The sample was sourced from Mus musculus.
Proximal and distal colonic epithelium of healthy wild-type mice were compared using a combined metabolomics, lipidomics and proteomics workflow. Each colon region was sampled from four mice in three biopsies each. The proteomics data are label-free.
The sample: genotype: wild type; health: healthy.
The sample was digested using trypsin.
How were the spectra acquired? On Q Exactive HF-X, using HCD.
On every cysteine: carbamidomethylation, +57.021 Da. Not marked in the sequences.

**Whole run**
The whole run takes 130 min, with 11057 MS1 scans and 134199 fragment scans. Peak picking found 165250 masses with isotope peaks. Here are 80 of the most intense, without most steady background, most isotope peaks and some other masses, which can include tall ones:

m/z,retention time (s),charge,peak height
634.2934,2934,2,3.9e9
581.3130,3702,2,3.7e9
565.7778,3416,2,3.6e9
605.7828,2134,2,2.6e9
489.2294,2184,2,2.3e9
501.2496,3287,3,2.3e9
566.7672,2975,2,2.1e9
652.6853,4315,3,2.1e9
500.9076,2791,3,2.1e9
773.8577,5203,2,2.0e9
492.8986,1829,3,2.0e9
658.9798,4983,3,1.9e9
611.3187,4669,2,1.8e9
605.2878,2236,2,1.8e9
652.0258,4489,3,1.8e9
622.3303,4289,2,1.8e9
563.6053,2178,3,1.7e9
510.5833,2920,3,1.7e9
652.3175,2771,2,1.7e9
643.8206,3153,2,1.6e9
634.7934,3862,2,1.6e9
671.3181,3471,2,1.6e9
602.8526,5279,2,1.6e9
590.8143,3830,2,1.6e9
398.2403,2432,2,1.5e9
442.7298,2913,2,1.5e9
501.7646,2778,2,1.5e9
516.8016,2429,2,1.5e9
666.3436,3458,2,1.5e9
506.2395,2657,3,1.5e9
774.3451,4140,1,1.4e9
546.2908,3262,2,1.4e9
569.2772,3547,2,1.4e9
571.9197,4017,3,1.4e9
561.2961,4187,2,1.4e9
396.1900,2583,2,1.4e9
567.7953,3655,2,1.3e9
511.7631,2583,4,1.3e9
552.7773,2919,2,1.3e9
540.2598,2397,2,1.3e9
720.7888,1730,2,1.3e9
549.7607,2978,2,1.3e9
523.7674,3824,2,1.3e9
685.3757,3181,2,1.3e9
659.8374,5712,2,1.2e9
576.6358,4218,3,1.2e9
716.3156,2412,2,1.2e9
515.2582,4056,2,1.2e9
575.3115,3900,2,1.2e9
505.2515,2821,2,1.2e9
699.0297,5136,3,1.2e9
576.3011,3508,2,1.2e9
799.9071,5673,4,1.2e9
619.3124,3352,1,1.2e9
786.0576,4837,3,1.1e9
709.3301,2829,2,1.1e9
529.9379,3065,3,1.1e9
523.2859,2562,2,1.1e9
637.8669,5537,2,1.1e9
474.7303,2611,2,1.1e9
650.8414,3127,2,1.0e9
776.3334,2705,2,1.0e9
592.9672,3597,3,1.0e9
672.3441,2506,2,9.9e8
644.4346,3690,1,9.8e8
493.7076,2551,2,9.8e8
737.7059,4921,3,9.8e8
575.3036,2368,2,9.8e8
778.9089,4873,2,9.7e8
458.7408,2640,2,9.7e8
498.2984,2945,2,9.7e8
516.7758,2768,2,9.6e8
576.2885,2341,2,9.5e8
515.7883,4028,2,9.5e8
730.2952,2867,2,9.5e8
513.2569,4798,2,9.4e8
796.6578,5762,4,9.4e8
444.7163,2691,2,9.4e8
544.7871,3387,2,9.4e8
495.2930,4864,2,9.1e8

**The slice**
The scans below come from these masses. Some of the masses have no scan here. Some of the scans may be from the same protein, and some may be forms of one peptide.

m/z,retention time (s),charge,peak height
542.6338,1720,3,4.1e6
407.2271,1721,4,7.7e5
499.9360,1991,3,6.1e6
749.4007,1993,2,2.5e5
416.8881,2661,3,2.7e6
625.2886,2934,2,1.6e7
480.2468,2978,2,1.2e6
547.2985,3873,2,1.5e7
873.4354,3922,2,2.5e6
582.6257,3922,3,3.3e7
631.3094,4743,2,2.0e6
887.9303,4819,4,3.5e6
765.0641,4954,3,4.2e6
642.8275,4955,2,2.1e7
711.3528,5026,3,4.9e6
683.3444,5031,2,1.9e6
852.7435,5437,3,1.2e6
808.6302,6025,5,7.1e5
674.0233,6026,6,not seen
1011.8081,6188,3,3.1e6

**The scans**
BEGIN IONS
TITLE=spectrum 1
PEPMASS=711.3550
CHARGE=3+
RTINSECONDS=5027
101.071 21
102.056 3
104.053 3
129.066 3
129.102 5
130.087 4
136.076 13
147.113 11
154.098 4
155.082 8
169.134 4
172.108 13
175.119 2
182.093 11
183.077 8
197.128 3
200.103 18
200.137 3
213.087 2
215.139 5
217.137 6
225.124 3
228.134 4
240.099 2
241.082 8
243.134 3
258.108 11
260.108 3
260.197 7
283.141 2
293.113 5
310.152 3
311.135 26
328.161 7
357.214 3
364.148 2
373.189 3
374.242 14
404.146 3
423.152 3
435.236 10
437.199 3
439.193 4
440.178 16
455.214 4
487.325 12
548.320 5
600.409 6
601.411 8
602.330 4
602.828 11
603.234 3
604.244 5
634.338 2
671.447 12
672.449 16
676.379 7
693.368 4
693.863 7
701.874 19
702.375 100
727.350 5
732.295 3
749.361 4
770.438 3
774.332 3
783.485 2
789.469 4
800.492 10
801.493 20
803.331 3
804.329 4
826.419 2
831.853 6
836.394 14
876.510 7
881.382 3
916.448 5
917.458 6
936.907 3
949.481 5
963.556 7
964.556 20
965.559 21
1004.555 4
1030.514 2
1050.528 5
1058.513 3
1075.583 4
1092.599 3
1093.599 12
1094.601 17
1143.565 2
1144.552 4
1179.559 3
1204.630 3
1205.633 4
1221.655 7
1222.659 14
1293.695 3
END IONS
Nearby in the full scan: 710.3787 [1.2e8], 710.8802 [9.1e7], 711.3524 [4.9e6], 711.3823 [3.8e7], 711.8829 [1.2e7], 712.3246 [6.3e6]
Top candidate: EQKFETMYAQSLQIPYR [probable, 90%]
Source protein: ATP-dependent translocase ABCB1 (Abcb1a, P21447)
Annotated peaks: imm(Q) = 101.071, a1 = 102.056, imm(M) = 104.053, imm(Y) = 136.076, y1 = 175.119, b2-H2O = 240.099, b2-NH3 = 241.082, b2 = 258.108, y3 = 435.236, b7-NH3^2 = 439.193, y4 = 548.320, y5 = 676.379, y6 = 789.469, y8 = 1004.555, y9 = 1075.583
Probable second peptide in the scan: QAQEYEALLNIK [z=2] - y1 = 147.113, b2 = 200.103, y2 = 260.197, b3 = 328.161, y3 = 374.242, y4 = 487.325, y5 = 600.409, y6 = 671.447, y7 = 800.492, y8 = 963.556, y9 = 1092.599

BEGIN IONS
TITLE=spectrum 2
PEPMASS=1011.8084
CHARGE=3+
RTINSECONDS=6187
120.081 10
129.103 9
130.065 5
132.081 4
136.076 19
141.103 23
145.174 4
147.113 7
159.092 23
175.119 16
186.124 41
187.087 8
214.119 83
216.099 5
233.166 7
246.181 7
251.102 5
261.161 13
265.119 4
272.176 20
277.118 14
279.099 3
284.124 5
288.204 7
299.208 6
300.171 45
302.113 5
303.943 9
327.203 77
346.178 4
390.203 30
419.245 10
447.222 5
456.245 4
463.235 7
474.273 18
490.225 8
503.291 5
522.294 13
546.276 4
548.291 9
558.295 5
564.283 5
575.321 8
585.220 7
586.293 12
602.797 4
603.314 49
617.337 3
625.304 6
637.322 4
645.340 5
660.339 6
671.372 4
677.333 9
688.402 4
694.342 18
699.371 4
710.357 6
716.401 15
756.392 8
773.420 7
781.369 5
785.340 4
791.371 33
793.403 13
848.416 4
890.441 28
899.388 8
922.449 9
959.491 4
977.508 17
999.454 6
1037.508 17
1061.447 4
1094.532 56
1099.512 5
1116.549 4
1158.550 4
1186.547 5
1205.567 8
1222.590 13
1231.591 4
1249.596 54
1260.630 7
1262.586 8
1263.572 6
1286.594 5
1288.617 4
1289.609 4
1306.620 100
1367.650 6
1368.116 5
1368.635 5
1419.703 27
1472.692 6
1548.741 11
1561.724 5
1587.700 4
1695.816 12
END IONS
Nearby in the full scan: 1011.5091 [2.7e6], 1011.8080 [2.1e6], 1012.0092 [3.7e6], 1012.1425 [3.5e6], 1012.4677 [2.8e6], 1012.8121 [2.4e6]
Top candidate: LWYTVDKAPDAWDYSQGFVNEEMIR [confident, 99%]
Source protein: NADH-cytochrome b5 reductase 3 (Cyb5r3, Q9DCN2)
Annotated peaks: imm(F) = 120.081, imm(Y) = 136.076, imm(W) = 159.092, y1 = 175.119, a2 = 272.176, int APD = 284.124, y2 = 288.204, b2 = 300.171, y3 = 419.245, b3 = 463.235, b4-H2O = 546.276, y4 = 548.291, b4 = 564.283, b10-H2O^2 = 586.293, y10-H2O^2 = 602.797, b5-H2O = 645.340, y5 = 677.333, b13^2 = 781.369, y6 = 791.371, y7 = 890.441, b8-H2O = 959.491, b8 = 977.508, y8 = 1037.508, y9 = 1094.532, y10-NH3 = 1205.567, y10 = 1222.590, b11 = 1260.630, y12 = 1472.692, b13 = 1561.724, y13 = 1587.700
Probable second peptide in the scan: NVIFEIGPTEEVGDFEVK [z=2] - y1 = 147.113, b2 = 214.119, y2 = 246.181, b3 = 327.203, b4 = 474.273, y4 = 522.294, b5 = 603.314, y5 = 637.322, y6 = 694.342, b6 = 716.401, b7 = 773.420, y8 = 922.449, y11 = 1249.596, y12 = 1306.620, y13 = 1419.703, y14 = 1548.741, y15 = 1695.816

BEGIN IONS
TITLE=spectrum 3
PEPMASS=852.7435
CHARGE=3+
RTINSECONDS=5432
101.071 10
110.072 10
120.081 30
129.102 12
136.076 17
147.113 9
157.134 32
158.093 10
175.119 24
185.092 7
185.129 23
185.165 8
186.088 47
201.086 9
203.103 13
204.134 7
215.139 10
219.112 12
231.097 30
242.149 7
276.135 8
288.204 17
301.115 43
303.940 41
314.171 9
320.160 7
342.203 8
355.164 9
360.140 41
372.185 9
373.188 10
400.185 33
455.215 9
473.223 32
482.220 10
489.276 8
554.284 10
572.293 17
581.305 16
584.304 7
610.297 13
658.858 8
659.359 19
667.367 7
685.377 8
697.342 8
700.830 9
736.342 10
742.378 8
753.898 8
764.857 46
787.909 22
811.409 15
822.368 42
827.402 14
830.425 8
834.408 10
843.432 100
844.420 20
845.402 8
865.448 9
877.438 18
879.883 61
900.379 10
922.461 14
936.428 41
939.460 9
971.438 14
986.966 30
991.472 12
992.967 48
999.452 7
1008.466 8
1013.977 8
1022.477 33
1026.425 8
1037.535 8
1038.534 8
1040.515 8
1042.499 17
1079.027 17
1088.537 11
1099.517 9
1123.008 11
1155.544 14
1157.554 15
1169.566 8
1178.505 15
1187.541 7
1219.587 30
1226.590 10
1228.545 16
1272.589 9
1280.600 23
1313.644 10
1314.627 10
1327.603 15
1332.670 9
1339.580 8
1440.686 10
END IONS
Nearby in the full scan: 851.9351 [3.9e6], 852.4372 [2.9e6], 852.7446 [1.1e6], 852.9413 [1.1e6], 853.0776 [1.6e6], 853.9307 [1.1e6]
Top candidate: NADVIAGFDGGVIVEQGNHDELMR [confident, 99%]
Source protein: ATP-dependent translocase ABCB1 (Abcb1a, P21447) (or a close relative)
Annotated peaks: imm(Q) = 101.071, imm(H) = 110.072, imm(F) = 120.081, a2 = 158.093, y1 = 175.119, b2 = 186.088, int IAG = 242.149, int AGF = 276.135, b3 = 301.115, int IVE = 342.203, b4 = 400.185, b6 = 584.304, y15^2 = 827.402, y8 = 971.438, y18^2 = 986.966, b11-H2O = 999.452, y19-NH3^2 = 1013.977, y19^2 = 1022.477, y20^2 = 1079.027, y9 = 1099.517, y10 = 1228.545, y11 = 1327.603, y12 = 1440.686
Probable second peptide in the scan: ALENDADCSHLLPMNPNDGSLFK [z=3] - y1 = 147.113, b2 = 185.129, b3 = 314.171, y8 = 877.438, y11 = 1219.587, y12 = 1332.670

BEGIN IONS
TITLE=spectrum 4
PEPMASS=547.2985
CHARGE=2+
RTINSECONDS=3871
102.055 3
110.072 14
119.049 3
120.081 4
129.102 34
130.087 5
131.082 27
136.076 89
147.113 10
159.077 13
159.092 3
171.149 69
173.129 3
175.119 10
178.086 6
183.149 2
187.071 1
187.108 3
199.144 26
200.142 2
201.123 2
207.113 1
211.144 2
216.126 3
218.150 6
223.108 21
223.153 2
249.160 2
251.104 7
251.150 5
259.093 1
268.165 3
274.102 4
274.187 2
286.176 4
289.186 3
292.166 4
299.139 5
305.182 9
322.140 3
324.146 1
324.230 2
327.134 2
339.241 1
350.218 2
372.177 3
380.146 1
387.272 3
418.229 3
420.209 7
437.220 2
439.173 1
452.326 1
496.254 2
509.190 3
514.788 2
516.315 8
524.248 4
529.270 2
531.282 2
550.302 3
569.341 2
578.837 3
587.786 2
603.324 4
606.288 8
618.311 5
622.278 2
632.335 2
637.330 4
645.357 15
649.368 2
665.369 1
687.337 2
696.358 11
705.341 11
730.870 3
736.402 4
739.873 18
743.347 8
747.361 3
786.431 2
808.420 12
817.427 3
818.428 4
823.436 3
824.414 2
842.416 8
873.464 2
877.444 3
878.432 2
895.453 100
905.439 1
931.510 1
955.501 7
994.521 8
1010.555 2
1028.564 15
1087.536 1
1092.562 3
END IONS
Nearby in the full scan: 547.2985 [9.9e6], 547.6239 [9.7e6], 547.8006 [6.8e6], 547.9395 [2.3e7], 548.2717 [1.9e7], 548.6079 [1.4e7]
Top candidate: VVSYEEIVR [confident, 99%]
Source protein: ATP-dependent translocase ABCB1 (Abcb1a, P21447)
Annotated peaks: imm(E) = 102.055, imm(Y) = 136.076, a2 = 171.149, y1 = 175.119, int VS = 187.108, b2 = 199.144, int SY-CO = 223.108, int SY = 251.104, int EE = 259.093, b3-H2O = 268.165, y2 = 274.187, b3 = 286.176, int EEI = 372.177, int SYE = 380.146, y3 = 387.272, int SYEE = 509.190, y4 = 516.315, y5 = 645.357, y6 = 808.420, y7-H2O = 877.444, y7-NH3 = 878.432, y7 = 895.453, y8 = 994.521
Probable second peptide in the scan: SAYYKPLLSAEEAAK [z=3] - y1 = 147.113, b2 = 159.077, y2 = 218.150, y3 = 289.186, b3 = 322.140, y4 = 418.229, y6 = 618.311, y7 = 705.341, y8 = 818.428, b7 = 823.436, y9 = 931.510, y10 = 1028.564

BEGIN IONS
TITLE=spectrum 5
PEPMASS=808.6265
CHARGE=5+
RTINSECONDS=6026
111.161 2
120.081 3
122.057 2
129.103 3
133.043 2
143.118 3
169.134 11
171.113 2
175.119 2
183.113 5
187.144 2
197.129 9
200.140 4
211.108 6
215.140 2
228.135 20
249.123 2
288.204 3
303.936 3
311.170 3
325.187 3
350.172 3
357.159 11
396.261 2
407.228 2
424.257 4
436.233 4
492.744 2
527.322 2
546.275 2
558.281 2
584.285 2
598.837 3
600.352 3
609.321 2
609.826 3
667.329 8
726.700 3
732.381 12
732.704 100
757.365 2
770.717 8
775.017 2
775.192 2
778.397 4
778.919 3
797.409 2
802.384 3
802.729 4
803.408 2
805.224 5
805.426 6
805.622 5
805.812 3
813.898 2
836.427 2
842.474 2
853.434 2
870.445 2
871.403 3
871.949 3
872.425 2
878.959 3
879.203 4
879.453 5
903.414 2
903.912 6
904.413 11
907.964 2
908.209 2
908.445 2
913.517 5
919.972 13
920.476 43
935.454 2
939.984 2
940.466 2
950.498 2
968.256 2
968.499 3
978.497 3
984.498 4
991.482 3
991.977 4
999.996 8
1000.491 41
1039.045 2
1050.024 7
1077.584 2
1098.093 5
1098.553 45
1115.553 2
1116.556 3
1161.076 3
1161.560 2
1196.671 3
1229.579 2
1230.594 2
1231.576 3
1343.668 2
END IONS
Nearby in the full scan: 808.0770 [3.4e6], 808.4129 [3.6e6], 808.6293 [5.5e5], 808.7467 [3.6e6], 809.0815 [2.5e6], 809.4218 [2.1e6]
Top candidate: AVLKDPNDHTVCYLLFANQSEKDILLRPELEELR [probable, 90%]
Source protein: NADH-cytochrome b5 reductase 3 (Cyb5r3, Q9DCN2)
Annotated peaks: imm(F) = 120.081, imm(C(cam)) = 133.043, a2 = 143.118, b2 = 171.113, y1 = 175.119, y2 = 288.204, b5 = 527.322, b10^2 = 546.275, b13^2 = 757.365, precursor-NH3^5 = 805.224, precursor-NH3^5 isotope = 805.426, precursor-NH3^5 2nd isotope = 805.622, b14^2 = 813.898, b8-NH3 = 836.427, b8 = 853.434, b15^2 = 870.445, b16-NH3^2 = 935.454, y23^3 = 950.498
Probable second peptide in the scan: INPVCPADLVIDHSIQVDFNR [z=3] - b2 = 228.135, b3 = 325.187, b4 = 424.257, y3 = 436.233, b5 = 584.285, y8 = 978.497, y10 = 1230.594, y11 = 1343.668

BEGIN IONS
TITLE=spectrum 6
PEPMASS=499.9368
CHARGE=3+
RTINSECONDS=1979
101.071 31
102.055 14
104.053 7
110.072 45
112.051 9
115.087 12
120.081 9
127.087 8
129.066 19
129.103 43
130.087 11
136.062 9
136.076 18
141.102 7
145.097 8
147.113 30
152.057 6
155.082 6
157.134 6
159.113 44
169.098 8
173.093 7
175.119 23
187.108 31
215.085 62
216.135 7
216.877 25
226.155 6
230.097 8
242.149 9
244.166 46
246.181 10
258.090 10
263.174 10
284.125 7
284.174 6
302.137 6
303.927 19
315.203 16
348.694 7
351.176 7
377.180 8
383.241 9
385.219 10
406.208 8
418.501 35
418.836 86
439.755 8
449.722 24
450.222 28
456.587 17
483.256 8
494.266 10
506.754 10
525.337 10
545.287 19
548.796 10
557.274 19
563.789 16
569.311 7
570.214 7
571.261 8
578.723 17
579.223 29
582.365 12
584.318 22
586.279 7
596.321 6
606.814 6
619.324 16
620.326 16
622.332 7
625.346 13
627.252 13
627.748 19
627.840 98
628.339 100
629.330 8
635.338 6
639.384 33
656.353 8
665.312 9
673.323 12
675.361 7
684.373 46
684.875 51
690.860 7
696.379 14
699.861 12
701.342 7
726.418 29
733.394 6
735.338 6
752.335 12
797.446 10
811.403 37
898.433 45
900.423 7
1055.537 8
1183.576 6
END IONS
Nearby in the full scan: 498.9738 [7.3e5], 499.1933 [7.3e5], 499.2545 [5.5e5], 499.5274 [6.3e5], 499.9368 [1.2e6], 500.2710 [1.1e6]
Top candidate: VSKQEEASGGPLAPK [confident, 99%]
Source protein: Vasodilator-stimulated phosphoprotein (Vasp, P70460)
Annotated peaks: imm(Q) = 101.071, imm(E) = 102.055, y1-H2O = 129.103, y1-NH3 = 130.087, y1 = 147.113, a2 = 159.113, b2-H2O = 169.098, b2 = 187.108, y2-H2O = 226.155, y2 = 244.166, y5^2 = 263.174, b3 = 315.203, b6^2 = 351.176, b9-H2O^2 = 449.722, precursor-NH3^3 = 494.266, y5 = 525.337, y6 = 582.365, y7 = 639.384, y13^2 = 656.353, y14-H2O^2 = 690.860, y14^2 = 699.861, b6 = 701.342, y8 = 726.418, y9 = 797.446, b9-H2O = 898.433, y11 = 1055.537, b12 = 1183.576

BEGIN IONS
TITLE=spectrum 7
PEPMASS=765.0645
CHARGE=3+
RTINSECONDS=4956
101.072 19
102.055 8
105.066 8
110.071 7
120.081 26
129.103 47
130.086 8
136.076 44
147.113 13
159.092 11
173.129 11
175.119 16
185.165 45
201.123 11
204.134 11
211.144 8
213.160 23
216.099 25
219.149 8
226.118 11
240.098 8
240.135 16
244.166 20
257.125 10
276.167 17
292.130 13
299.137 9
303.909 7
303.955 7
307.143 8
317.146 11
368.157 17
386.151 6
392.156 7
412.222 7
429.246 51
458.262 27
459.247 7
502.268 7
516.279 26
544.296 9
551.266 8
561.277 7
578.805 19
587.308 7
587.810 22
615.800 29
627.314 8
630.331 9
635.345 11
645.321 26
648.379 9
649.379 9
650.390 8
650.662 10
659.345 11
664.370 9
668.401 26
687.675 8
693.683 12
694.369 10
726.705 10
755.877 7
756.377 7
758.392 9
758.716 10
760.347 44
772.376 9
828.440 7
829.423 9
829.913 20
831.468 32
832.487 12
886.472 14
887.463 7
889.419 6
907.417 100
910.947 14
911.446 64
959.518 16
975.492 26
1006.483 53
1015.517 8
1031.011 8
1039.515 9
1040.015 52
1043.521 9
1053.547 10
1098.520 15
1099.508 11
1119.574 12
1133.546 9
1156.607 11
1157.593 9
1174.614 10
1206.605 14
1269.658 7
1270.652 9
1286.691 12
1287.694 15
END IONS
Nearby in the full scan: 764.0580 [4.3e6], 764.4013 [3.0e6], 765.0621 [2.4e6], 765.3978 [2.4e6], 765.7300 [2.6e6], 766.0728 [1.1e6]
Top candidate: KTLDPLYQQSLVFDESPQGK [confident, 99%]
Source protein: Regulating synaptic membrane exocytosis protein 1 (Rims1, Q99NE5)
Annotated peaks: imm(Q) = 101.072, imm(E) = 102.055, imm(F) = 120.081, y1-H2O = 129.103, y1-NH3 = 130.086, imm(Y) = 136.076, y1 = 147.113, int SL-CO = 173.129, int LV-CO = 185.165, int SL = 201.123, y2 = 204.134, int PL = 211.144, int LV = 213.160, int QS = 216.099, int PQ = 226.118, int QQ = 257.125, int YQ = 292.130, y4-NH3 = 412.222, y4 = 429.246, b4 = 458.262, int PLYQ = 502.268, y5 = 516.279, b9^2 = 544.296, b10-H2O^2 = 578.805, b10^2 = 587.810, y6-H2O = 627.314, b11-H2O^2 = 635.345, y6 = 645.321, b6-H2O = 650.390, b6 = 668.401, y7 = 760.347, b7 = 831.468, y8 = 907.417, b8 = 959.518, y9 = 1006.483, y10 = 1119.574, b10-H2O = 1156.607, b10-NH3 = 1157.593, b10 = 1174.614, y11 = 1206.605, b11 = 1287.694

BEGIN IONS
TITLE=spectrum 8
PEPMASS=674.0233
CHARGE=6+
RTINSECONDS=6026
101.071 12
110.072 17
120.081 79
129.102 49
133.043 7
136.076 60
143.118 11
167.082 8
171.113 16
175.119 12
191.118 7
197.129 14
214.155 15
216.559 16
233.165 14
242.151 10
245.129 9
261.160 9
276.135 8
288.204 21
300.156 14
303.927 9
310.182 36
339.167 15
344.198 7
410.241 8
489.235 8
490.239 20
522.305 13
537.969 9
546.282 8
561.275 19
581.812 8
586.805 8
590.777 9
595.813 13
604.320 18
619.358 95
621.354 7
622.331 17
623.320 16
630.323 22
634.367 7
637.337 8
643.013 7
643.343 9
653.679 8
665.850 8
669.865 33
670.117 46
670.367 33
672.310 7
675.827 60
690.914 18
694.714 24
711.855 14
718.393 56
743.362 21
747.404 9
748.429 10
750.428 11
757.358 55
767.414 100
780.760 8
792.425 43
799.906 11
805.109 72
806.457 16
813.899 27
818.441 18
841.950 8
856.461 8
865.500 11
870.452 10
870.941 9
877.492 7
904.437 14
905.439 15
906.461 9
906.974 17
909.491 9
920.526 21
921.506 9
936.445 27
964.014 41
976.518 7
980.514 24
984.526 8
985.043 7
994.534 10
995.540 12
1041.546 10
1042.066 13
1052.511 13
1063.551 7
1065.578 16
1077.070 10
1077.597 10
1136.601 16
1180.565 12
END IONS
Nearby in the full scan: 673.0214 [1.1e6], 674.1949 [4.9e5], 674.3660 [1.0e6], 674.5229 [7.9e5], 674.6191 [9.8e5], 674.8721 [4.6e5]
The same neutral mass as scan 5, in a different charge state and at about the same time. Shared peaks include that scan's b2, b13^2, b14^2, b15^2, y1 and y2.
Top candidate: AVLKDPNDHTVCYLLFANQSEKDILLRPELEELR [probable, 90%]
Source protein: NADH-cytochrome b5 reductase 3 (Cyb5r3, Q9DCN2)
Annotated peaks: imm(Q) = 101.071, imm(H) = 110.072, imm(F) = 120.081, imm(C(cam)) = 133.043, imm(Y) = 136.076, a2 = 143.118, b2 = 171.113, y1 = 175.119, y2 = 288.204, y4 = 546.282, b11-H2O^2 = 586.805, b11^2 = 595.813, y10^2 = 634.367, b12^2 = 675.827, y11^2 = 690.914, y17^3 = 694.714, y18^3 = 718.393, y12^2 = 748.429, b13^2 = 757.358, y19^3 = 767.414, y20^3 = 805.109, b14^2 = 813.899, b15^2 = 870.452, y15^2 = 920.526, y16^2 = 984.526, y17^2 = 1041.546, y18^2 = 1077.070
Probable second peptide in the scan: QLNVNAKPFVPNVHAAEFVPSFLR [z=4] - b2 = 242.151, y4 = 522.305, y5 = 619.358, y8 = 994.534, y9 = 1065.578

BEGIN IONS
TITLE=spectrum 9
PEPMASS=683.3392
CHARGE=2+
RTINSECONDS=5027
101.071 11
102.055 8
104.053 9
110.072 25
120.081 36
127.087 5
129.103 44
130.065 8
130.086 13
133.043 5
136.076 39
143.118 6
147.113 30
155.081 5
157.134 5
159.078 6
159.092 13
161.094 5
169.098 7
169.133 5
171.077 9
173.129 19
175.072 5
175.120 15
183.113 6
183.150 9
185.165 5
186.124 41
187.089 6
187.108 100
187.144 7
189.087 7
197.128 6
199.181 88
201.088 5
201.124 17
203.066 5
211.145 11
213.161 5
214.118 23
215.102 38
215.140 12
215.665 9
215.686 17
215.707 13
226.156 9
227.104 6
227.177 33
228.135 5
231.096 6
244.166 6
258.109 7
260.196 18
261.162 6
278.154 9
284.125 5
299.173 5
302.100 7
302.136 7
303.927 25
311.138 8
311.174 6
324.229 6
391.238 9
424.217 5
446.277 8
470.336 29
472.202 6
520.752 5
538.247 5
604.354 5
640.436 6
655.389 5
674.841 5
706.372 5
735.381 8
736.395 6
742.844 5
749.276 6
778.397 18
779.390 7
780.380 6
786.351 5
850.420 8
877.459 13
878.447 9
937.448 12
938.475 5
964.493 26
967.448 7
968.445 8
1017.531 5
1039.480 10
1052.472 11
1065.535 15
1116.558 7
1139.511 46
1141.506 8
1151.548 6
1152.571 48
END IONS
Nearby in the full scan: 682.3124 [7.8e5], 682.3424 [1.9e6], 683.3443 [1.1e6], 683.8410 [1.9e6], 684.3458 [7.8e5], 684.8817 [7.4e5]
Top candidate: LLSDSDMNVLMK [confident, 99%]
Source protein: Armadillo repeat-containing protein 8 (Armc8, Q9DBR3)
Annotated peaks: imm(M) = 104.053, y1-H2O = 129.103, y1-NH3 = 130.086, y1 = 147.113, a2 = 199.181, b2 = 227.177, y2 = 278.154, y3 = 391.238, y5 = 604.354, y6 = 735.381, y7 = 850.420, y8 = 937.448, y9 = 1052.472, y10 = 1139.511
Probable second peptide in the scan: DVSTSVNSMWLK [z=2] - b2 = 215.102, y2 = 260.196, b3 = 302.136, y3 = 446.277, y6 = 778.397, y7 = 877.459, y8 = 964.493, y9 = 1065.535, y10 = 1152.571

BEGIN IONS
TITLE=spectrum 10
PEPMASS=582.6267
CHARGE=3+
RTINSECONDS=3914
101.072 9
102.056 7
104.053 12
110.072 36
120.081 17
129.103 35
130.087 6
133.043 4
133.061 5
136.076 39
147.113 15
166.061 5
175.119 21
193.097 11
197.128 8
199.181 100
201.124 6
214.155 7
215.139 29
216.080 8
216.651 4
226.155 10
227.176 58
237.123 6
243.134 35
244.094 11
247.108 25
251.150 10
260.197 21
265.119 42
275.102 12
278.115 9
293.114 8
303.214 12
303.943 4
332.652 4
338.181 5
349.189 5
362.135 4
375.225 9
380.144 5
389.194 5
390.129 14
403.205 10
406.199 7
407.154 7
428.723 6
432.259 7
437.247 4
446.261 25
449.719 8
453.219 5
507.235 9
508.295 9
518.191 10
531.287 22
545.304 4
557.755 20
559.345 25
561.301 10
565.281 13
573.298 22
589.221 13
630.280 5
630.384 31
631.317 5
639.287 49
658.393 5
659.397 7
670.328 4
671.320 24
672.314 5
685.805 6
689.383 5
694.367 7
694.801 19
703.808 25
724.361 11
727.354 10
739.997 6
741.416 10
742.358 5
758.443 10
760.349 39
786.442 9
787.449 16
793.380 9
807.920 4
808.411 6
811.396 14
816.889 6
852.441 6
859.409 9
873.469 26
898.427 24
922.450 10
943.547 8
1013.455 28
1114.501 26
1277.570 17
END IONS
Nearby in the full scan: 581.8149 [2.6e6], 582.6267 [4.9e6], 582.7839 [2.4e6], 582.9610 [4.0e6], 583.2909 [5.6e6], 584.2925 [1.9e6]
Top candidate: LLLEYTDSSYEEKR [confident, 99%]
Source protein: Glutathione S-transferase Mu 3 (Gstm3, P19639)
Annotated peaks: imm(E) = 102.056, imm(Y) = 136.076, y1 = 175.119, a2 = 199.181, b2 = 227.176, y2 = 303.214, int YTD-H2O = 362.135, int YTD = 380.144, y6^2 = 406.199, y3 = 432.259, y7^2 = 449.719, y8^2 = 507.235, y9^2 = 557.755, y4 = 561.301, y10-H2O^2 = 630.280, y10^2 = 639.287, y11-H2O^2 = 694.801, y11^2 = 703.808, y5 = 724.361, y12^2 = 760.349, y6-H2O = 793.380, y6 = 811.396, y13^2 = 816.889, y7 = 898.427, y8 = 1013.455, y9 = 1114.501, y10 = 1277.570
Probable second peptide in the scan: EYDQALADLK [z=2] - y1 = 147.113, y2 = 260.197, b2 = 293.114, y3 = 375.225, y4 = 446.261, y5 = 559.345, y6 = 630.384, y7 = 758.443, y8 = 873.469

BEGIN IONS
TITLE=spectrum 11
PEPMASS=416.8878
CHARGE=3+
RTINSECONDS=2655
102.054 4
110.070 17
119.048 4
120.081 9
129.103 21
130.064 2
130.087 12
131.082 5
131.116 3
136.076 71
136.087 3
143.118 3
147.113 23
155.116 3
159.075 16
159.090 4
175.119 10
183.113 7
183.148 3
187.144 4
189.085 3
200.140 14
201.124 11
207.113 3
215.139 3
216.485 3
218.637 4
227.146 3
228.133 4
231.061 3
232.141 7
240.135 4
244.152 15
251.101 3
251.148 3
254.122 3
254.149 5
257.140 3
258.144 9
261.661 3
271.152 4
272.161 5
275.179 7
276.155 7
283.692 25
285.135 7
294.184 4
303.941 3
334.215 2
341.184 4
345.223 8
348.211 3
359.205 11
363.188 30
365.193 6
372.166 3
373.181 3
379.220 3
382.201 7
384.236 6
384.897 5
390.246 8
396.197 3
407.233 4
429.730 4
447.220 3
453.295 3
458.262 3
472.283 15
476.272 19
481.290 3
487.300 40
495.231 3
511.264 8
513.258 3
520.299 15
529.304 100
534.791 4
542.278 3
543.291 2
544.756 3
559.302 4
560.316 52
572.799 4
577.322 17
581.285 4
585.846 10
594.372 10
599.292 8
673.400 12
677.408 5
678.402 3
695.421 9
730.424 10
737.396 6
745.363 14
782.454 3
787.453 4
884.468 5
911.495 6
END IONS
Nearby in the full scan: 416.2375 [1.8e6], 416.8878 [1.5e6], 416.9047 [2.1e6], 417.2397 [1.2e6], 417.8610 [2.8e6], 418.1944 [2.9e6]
Top candidate: NIHFSYPSRK [confident, 99%]
Source protein: ATP-dependent translocase ABCB1 (Abcb1a, P21447)
Annotated peaks: imm(H) = 110.070, imm(F) = 120.081, y1-H2O = 129.103, y1-NH3 = 130.087, imm(Y) = 136.076, y1 = 147.113, a2 = 200.140, b2 = 228.133, y4^2 = 244.152, b3 = 365.193, int HFS = 372.166, y3 = 390.246, y4 = 487.300, b4-NH3 = 495.231, y8^2 = 511.264, b5-H2O = 581.285, b5 = 599.292, y6 = 737.396, y7 = 884.468
Probable second peptide in the scan: TGLSQLGR [z=2] - b2 = 159.075, y1 = 175.119, y2 = 232.141, b3 = 272.161, y3 = 345.223, y5 = 560.316, y6 = 673.400, y7 = 730.424

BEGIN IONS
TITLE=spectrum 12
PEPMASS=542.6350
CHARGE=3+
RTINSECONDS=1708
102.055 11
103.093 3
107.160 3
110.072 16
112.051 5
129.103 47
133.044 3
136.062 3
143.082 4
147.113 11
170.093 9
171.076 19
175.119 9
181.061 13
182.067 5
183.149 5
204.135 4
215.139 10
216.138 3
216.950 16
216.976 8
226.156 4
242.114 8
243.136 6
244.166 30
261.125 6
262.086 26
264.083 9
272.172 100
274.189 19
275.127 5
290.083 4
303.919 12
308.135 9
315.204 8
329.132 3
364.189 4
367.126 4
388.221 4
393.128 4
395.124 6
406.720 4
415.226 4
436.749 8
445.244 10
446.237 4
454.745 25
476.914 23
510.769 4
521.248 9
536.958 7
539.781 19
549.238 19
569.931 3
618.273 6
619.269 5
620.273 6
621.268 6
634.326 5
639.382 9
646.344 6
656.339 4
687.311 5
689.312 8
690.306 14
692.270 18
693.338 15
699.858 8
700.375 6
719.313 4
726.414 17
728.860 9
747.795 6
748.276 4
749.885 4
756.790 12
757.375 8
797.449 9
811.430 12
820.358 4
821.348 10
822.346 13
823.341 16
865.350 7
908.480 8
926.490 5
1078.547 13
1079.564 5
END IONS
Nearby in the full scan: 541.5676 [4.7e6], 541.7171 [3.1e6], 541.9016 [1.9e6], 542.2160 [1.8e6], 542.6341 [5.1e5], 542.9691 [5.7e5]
Against scan 6, the neutral mass is about 128.09 Da heavier. Recurring here: that scan's y1, y2, y7, y8, y9 and y14^2. Shifted by that mass, divided by the ion's charge: that scan's b2 to 315.204 (b3 here), b6^2 to 415.226 (b7^2 here).
Top candidate: KVSKQEEASGGPLAPK [confident, 99%]
Source protein: Vasodilator-stimulated phosphoprotein (Vasp, P70460)
Annotated peaks: imm(E) = 102.055, y1-H2O = 129.103, y1 = 147.113, y2-H2O = 226.156, y2 = 244.166, b3 = 315.204, b7^2 = 415.226, y10-H2O^2 = 454.745, precursor-NH3^3 = 536.958, y7 = 639.382, b13^2 = 656.339, y14^2 = 699.858, y8 = 726.414, y9 = 797.449, b7-H2O = 811.430, y10-H2O = 908.480, y10 = 926.490

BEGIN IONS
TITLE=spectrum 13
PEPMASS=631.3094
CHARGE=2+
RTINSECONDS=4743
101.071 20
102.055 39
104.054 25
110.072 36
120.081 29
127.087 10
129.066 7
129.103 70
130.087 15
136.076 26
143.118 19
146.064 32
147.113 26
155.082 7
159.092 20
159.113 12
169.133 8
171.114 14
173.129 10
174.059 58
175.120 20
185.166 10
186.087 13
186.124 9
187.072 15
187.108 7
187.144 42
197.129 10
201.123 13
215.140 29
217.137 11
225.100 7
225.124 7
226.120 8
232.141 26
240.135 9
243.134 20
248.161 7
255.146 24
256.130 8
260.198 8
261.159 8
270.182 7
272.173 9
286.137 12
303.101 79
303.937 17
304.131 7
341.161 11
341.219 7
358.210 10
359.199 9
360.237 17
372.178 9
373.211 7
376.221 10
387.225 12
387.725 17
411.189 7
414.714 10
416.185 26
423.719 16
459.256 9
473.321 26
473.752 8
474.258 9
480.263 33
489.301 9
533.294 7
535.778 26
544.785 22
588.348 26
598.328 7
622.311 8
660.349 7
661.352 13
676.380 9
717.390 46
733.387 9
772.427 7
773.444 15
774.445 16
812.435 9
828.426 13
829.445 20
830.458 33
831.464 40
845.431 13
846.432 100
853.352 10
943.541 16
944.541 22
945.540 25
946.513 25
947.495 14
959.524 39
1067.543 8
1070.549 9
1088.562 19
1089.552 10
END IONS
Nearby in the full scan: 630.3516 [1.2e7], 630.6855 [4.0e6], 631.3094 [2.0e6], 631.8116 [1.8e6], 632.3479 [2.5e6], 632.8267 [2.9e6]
Top candidate: [Acetyl]-MELEEDLKGR [confident, 99%]
Source protein: ATP-dependent translocase ABCB1 (Abcb1a, P21447)
Annotated peaks: imm(E) = 102.055, imm(M) = 104.054, a1 = 146.064, b1 = 174.059, y1 = 175.120, y2 = 232.141, b2 = 303.101, y6^2 = 359.199, y3 = 360.237, int ELE = 372.178, y7-H2O^2 = 414.714, b3 = 416.185, y7^2 = 423.719, y4 = 473.321, y8^2 = 480.263, y9-H2O^2 = 535.778, y9^2 = 544.785, y5 = 588.348, precursor-H2O^2 = 622.311, y6 = 717.390, y7-H2O = 828.426, y7 = 846.432, y8 = 959.524, y9-H2O = 1070.549, y9 = 1088.562

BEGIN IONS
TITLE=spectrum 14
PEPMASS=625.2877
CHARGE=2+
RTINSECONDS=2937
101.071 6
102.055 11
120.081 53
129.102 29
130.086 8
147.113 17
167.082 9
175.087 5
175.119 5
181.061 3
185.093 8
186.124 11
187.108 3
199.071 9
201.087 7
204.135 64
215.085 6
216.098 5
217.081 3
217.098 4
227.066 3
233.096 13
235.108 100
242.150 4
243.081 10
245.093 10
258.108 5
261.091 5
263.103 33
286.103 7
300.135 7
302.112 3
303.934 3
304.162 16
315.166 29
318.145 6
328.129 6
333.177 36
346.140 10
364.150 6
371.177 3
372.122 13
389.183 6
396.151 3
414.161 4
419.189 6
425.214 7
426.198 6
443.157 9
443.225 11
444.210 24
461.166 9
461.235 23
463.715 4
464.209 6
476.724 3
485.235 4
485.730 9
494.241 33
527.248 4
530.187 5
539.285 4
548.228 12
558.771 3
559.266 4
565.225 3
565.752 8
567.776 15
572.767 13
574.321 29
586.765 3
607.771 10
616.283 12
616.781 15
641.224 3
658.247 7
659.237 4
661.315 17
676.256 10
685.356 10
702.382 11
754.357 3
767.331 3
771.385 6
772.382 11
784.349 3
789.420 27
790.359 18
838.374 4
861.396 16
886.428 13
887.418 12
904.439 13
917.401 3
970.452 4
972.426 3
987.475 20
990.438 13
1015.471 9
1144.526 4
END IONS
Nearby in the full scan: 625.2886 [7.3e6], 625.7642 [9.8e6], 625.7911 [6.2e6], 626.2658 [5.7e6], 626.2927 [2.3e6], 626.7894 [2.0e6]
Top candidate: YAEDLEQPER [probable, 95%]
Source protein: SAM and SH3 domain-containing protein 1 (Sash1, P59808)
Annotated peaks: imm(Q) = 101.071, imm(E) = 102.055, y1 = 175.119, b2-H2O = 217.098, b2 = 235.108, y2 = 304.162, b3-H2O = 346.140, b3 = 364.150, b4-H2O = 461.166, precursor-H2O^2 = 616.283, precursor-NH3^2 = 616.781, y7 = 886.428, y8 = 1015.471
Probable second peptide in the scan: EMEAELEDER [z=2] - b2 = 261.091, y3 = 419.189, y4 = 548.228, y5 = 661.315, y6 = 790.359, y7 = 861.396, y8 = 990.438

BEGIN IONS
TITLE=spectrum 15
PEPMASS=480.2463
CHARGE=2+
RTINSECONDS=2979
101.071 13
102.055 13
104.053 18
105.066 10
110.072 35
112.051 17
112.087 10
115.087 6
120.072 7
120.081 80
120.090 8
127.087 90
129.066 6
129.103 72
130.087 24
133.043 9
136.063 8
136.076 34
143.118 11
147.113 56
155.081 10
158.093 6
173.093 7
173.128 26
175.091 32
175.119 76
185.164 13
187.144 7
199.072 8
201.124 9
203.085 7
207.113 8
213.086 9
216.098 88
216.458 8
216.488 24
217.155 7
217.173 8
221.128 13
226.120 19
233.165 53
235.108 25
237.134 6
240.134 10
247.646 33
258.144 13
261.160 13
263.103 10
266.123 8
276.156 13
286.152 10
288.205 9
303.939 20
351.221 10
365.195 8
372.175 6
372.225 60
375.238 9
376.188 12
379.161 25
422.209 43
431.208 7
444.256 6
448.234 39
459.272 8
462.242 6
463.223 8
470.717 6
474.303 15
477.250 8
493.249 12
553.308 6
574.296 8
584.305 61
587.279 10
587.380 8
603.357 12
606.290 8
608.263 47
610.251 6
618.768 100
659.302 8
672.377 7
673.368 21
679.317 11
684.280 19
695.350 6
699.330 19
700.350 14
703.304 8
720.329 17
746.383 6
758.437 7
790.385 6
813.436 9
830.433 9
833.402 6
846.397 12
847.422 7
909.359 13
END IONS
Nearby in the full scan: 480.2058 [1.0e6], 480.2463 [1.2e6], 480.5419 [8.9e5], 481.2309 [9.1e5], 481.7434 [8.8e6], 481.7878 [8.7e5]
Top candidate: LFDPDPQK [likely, 65%] / something unlisted [unlikely, 35%]
Source protein: Armadillo repeat-containing protein 8 (Armc8, Q9DBR3), if the peptide is right
Annotated peaks: imm(Q) = 101.071, imm(F) = 120.081, y1-H2O = 129.103, y1-NH3 = 130.087, y1 = 147.113, a2 = 233.165, y2-NH3 = 258.144, b2 = 261.160, y3 = 372.225, b3 = 376.188, y5 = 584.305, y6 = 699.330, y7 = 846.397
Probable second peptide in the scan: KQGYENLCCLR [z=3] - y1 = 175.119, y2 = 288.205, y3 = 448.234, b5 = 606.290, y4 = 608.263, b6 = 720.329

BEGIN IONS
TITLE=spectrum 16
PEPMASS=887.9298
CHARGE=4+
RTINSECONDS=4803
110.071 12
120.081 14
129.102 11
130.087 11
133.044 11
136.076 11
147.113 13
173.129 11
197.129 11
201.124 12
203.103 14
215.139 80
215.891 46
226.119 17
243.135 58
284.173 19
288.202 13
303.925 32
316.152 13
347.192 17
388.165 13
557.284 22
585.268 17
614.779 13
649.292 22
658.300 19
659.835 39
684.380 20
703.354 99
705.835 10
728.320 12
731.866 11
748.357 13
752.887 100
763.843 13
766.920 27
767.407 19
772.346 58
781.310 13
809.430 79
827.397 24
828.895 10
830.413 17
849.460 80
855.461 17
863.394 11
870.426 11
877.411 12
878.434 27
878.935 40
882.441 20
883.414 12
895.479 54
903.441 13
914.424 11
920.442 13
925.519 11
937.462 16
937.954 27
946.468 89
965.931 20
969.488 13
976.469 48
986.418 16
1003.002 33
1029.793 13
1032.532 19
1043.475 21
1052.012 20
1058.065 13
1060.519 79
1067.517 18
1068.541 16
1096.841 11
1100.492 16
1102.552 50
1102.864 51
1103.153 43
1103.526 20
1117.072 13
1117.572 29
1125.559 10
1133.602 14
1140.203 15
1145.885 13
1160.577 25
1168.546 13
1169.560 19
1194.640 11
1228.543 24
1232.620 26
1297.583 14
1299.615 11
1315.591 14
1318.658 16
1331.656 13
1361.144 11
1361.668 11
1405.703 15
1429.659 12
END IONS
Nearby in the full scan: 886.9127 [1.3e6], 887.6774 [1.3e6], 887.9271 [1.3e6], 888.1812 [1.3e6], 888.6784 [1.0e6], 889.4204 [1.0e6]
Top candidate: no confident match
Some peaks fit a peptide that may have been co-isolated: IESSSSHVSEGQSLDLNCLVSGQTHPQISWHK [z=4] - y1 = 147.113, b2 = 243.135, y2 = 284.173, y4 = 557.284, b7 = 728.320, y7 = 895.479, b9 = 914.424, y8 = 1032.532, b11 = 1100.492, b12 = 1228.543, y11 = 1318.658, y12 = 1405.703

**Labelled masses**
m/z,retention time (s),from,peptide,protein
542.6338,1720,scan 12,KVSKQEEASGGPLAPK,Vasp
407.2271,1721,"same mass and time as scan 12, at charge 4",KVSKQEEASGGPLAPK,Vasp
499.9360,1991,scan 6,VSKQEEASGGPLAPK,Vasp
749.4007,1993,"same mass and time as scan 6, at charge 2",VSKQEEASGGPLAPK,Vasp
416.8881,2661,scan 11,NIHFSYPSRK,Abcb1a
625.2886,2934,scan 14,YAEDLEQPER,Sash1
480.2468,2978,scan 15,LFDPDPQK (uncertain),"Armc8, if the peptide is right"
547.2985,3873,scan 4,VVSYEEIVR,Abcb1a
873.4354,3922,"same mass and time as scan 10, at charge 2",LLLEYTDSSYEEKR,Gstm3
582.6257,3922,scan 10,LLLEYTDSSYEEKR,Gstm3
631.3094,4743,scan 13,[Acetyl]-MELEEDLKGR,Abcb1a
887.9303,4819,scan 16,unassigned,-
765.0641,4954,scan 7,KTLDPLYQQSLVFDESPQGK,Rims1
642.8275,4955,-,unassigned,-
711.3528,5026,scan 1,EQKFETMYAQSLQIPYR,Abcb1a
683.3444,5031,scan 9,LLSDSDMNVLMK,Armc8
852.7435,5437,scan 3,NADVIAGFDGGVIVEQGNHDELMR,Abcb1a (or a close relative)
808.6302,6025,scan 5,AVLKDPNDHTVCYLLFANQSEKDILLRPELEELR,Cyb5r3
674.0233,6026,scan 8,AVLKDPNDHTVCYLLFANQSEKDILLRPELEELR,Cyb5r3
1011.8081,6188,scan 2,LWYTVDKAPDAWDYSQGFVNEEMIR,Cyb5r3

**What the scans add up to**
- Scans 1, 3, 4, 11 and 13: 5 peptides of ATP-dependent translocase ABCB1 (Abcb1a, P21447). These scans cover residues 1-10, 392-401, 590-613, 909-925 and 1135-1143 of its 1276 residues. 1 of the peptides could also come from a close relative.
- Scans 2, 5 and 8: 2 peptides of NADH-cytochrome b5 reductase 3 (Cyb5r3, Q9DCN2). These scans cover residues 193-226 and 235-259 of its 301 residues.
- Scans 6 and 12: 2 peptides of Vasodilator-stimulated phosphoprotein (Vasp, P70460). These scans cover residues 233-248 of its 375 residues.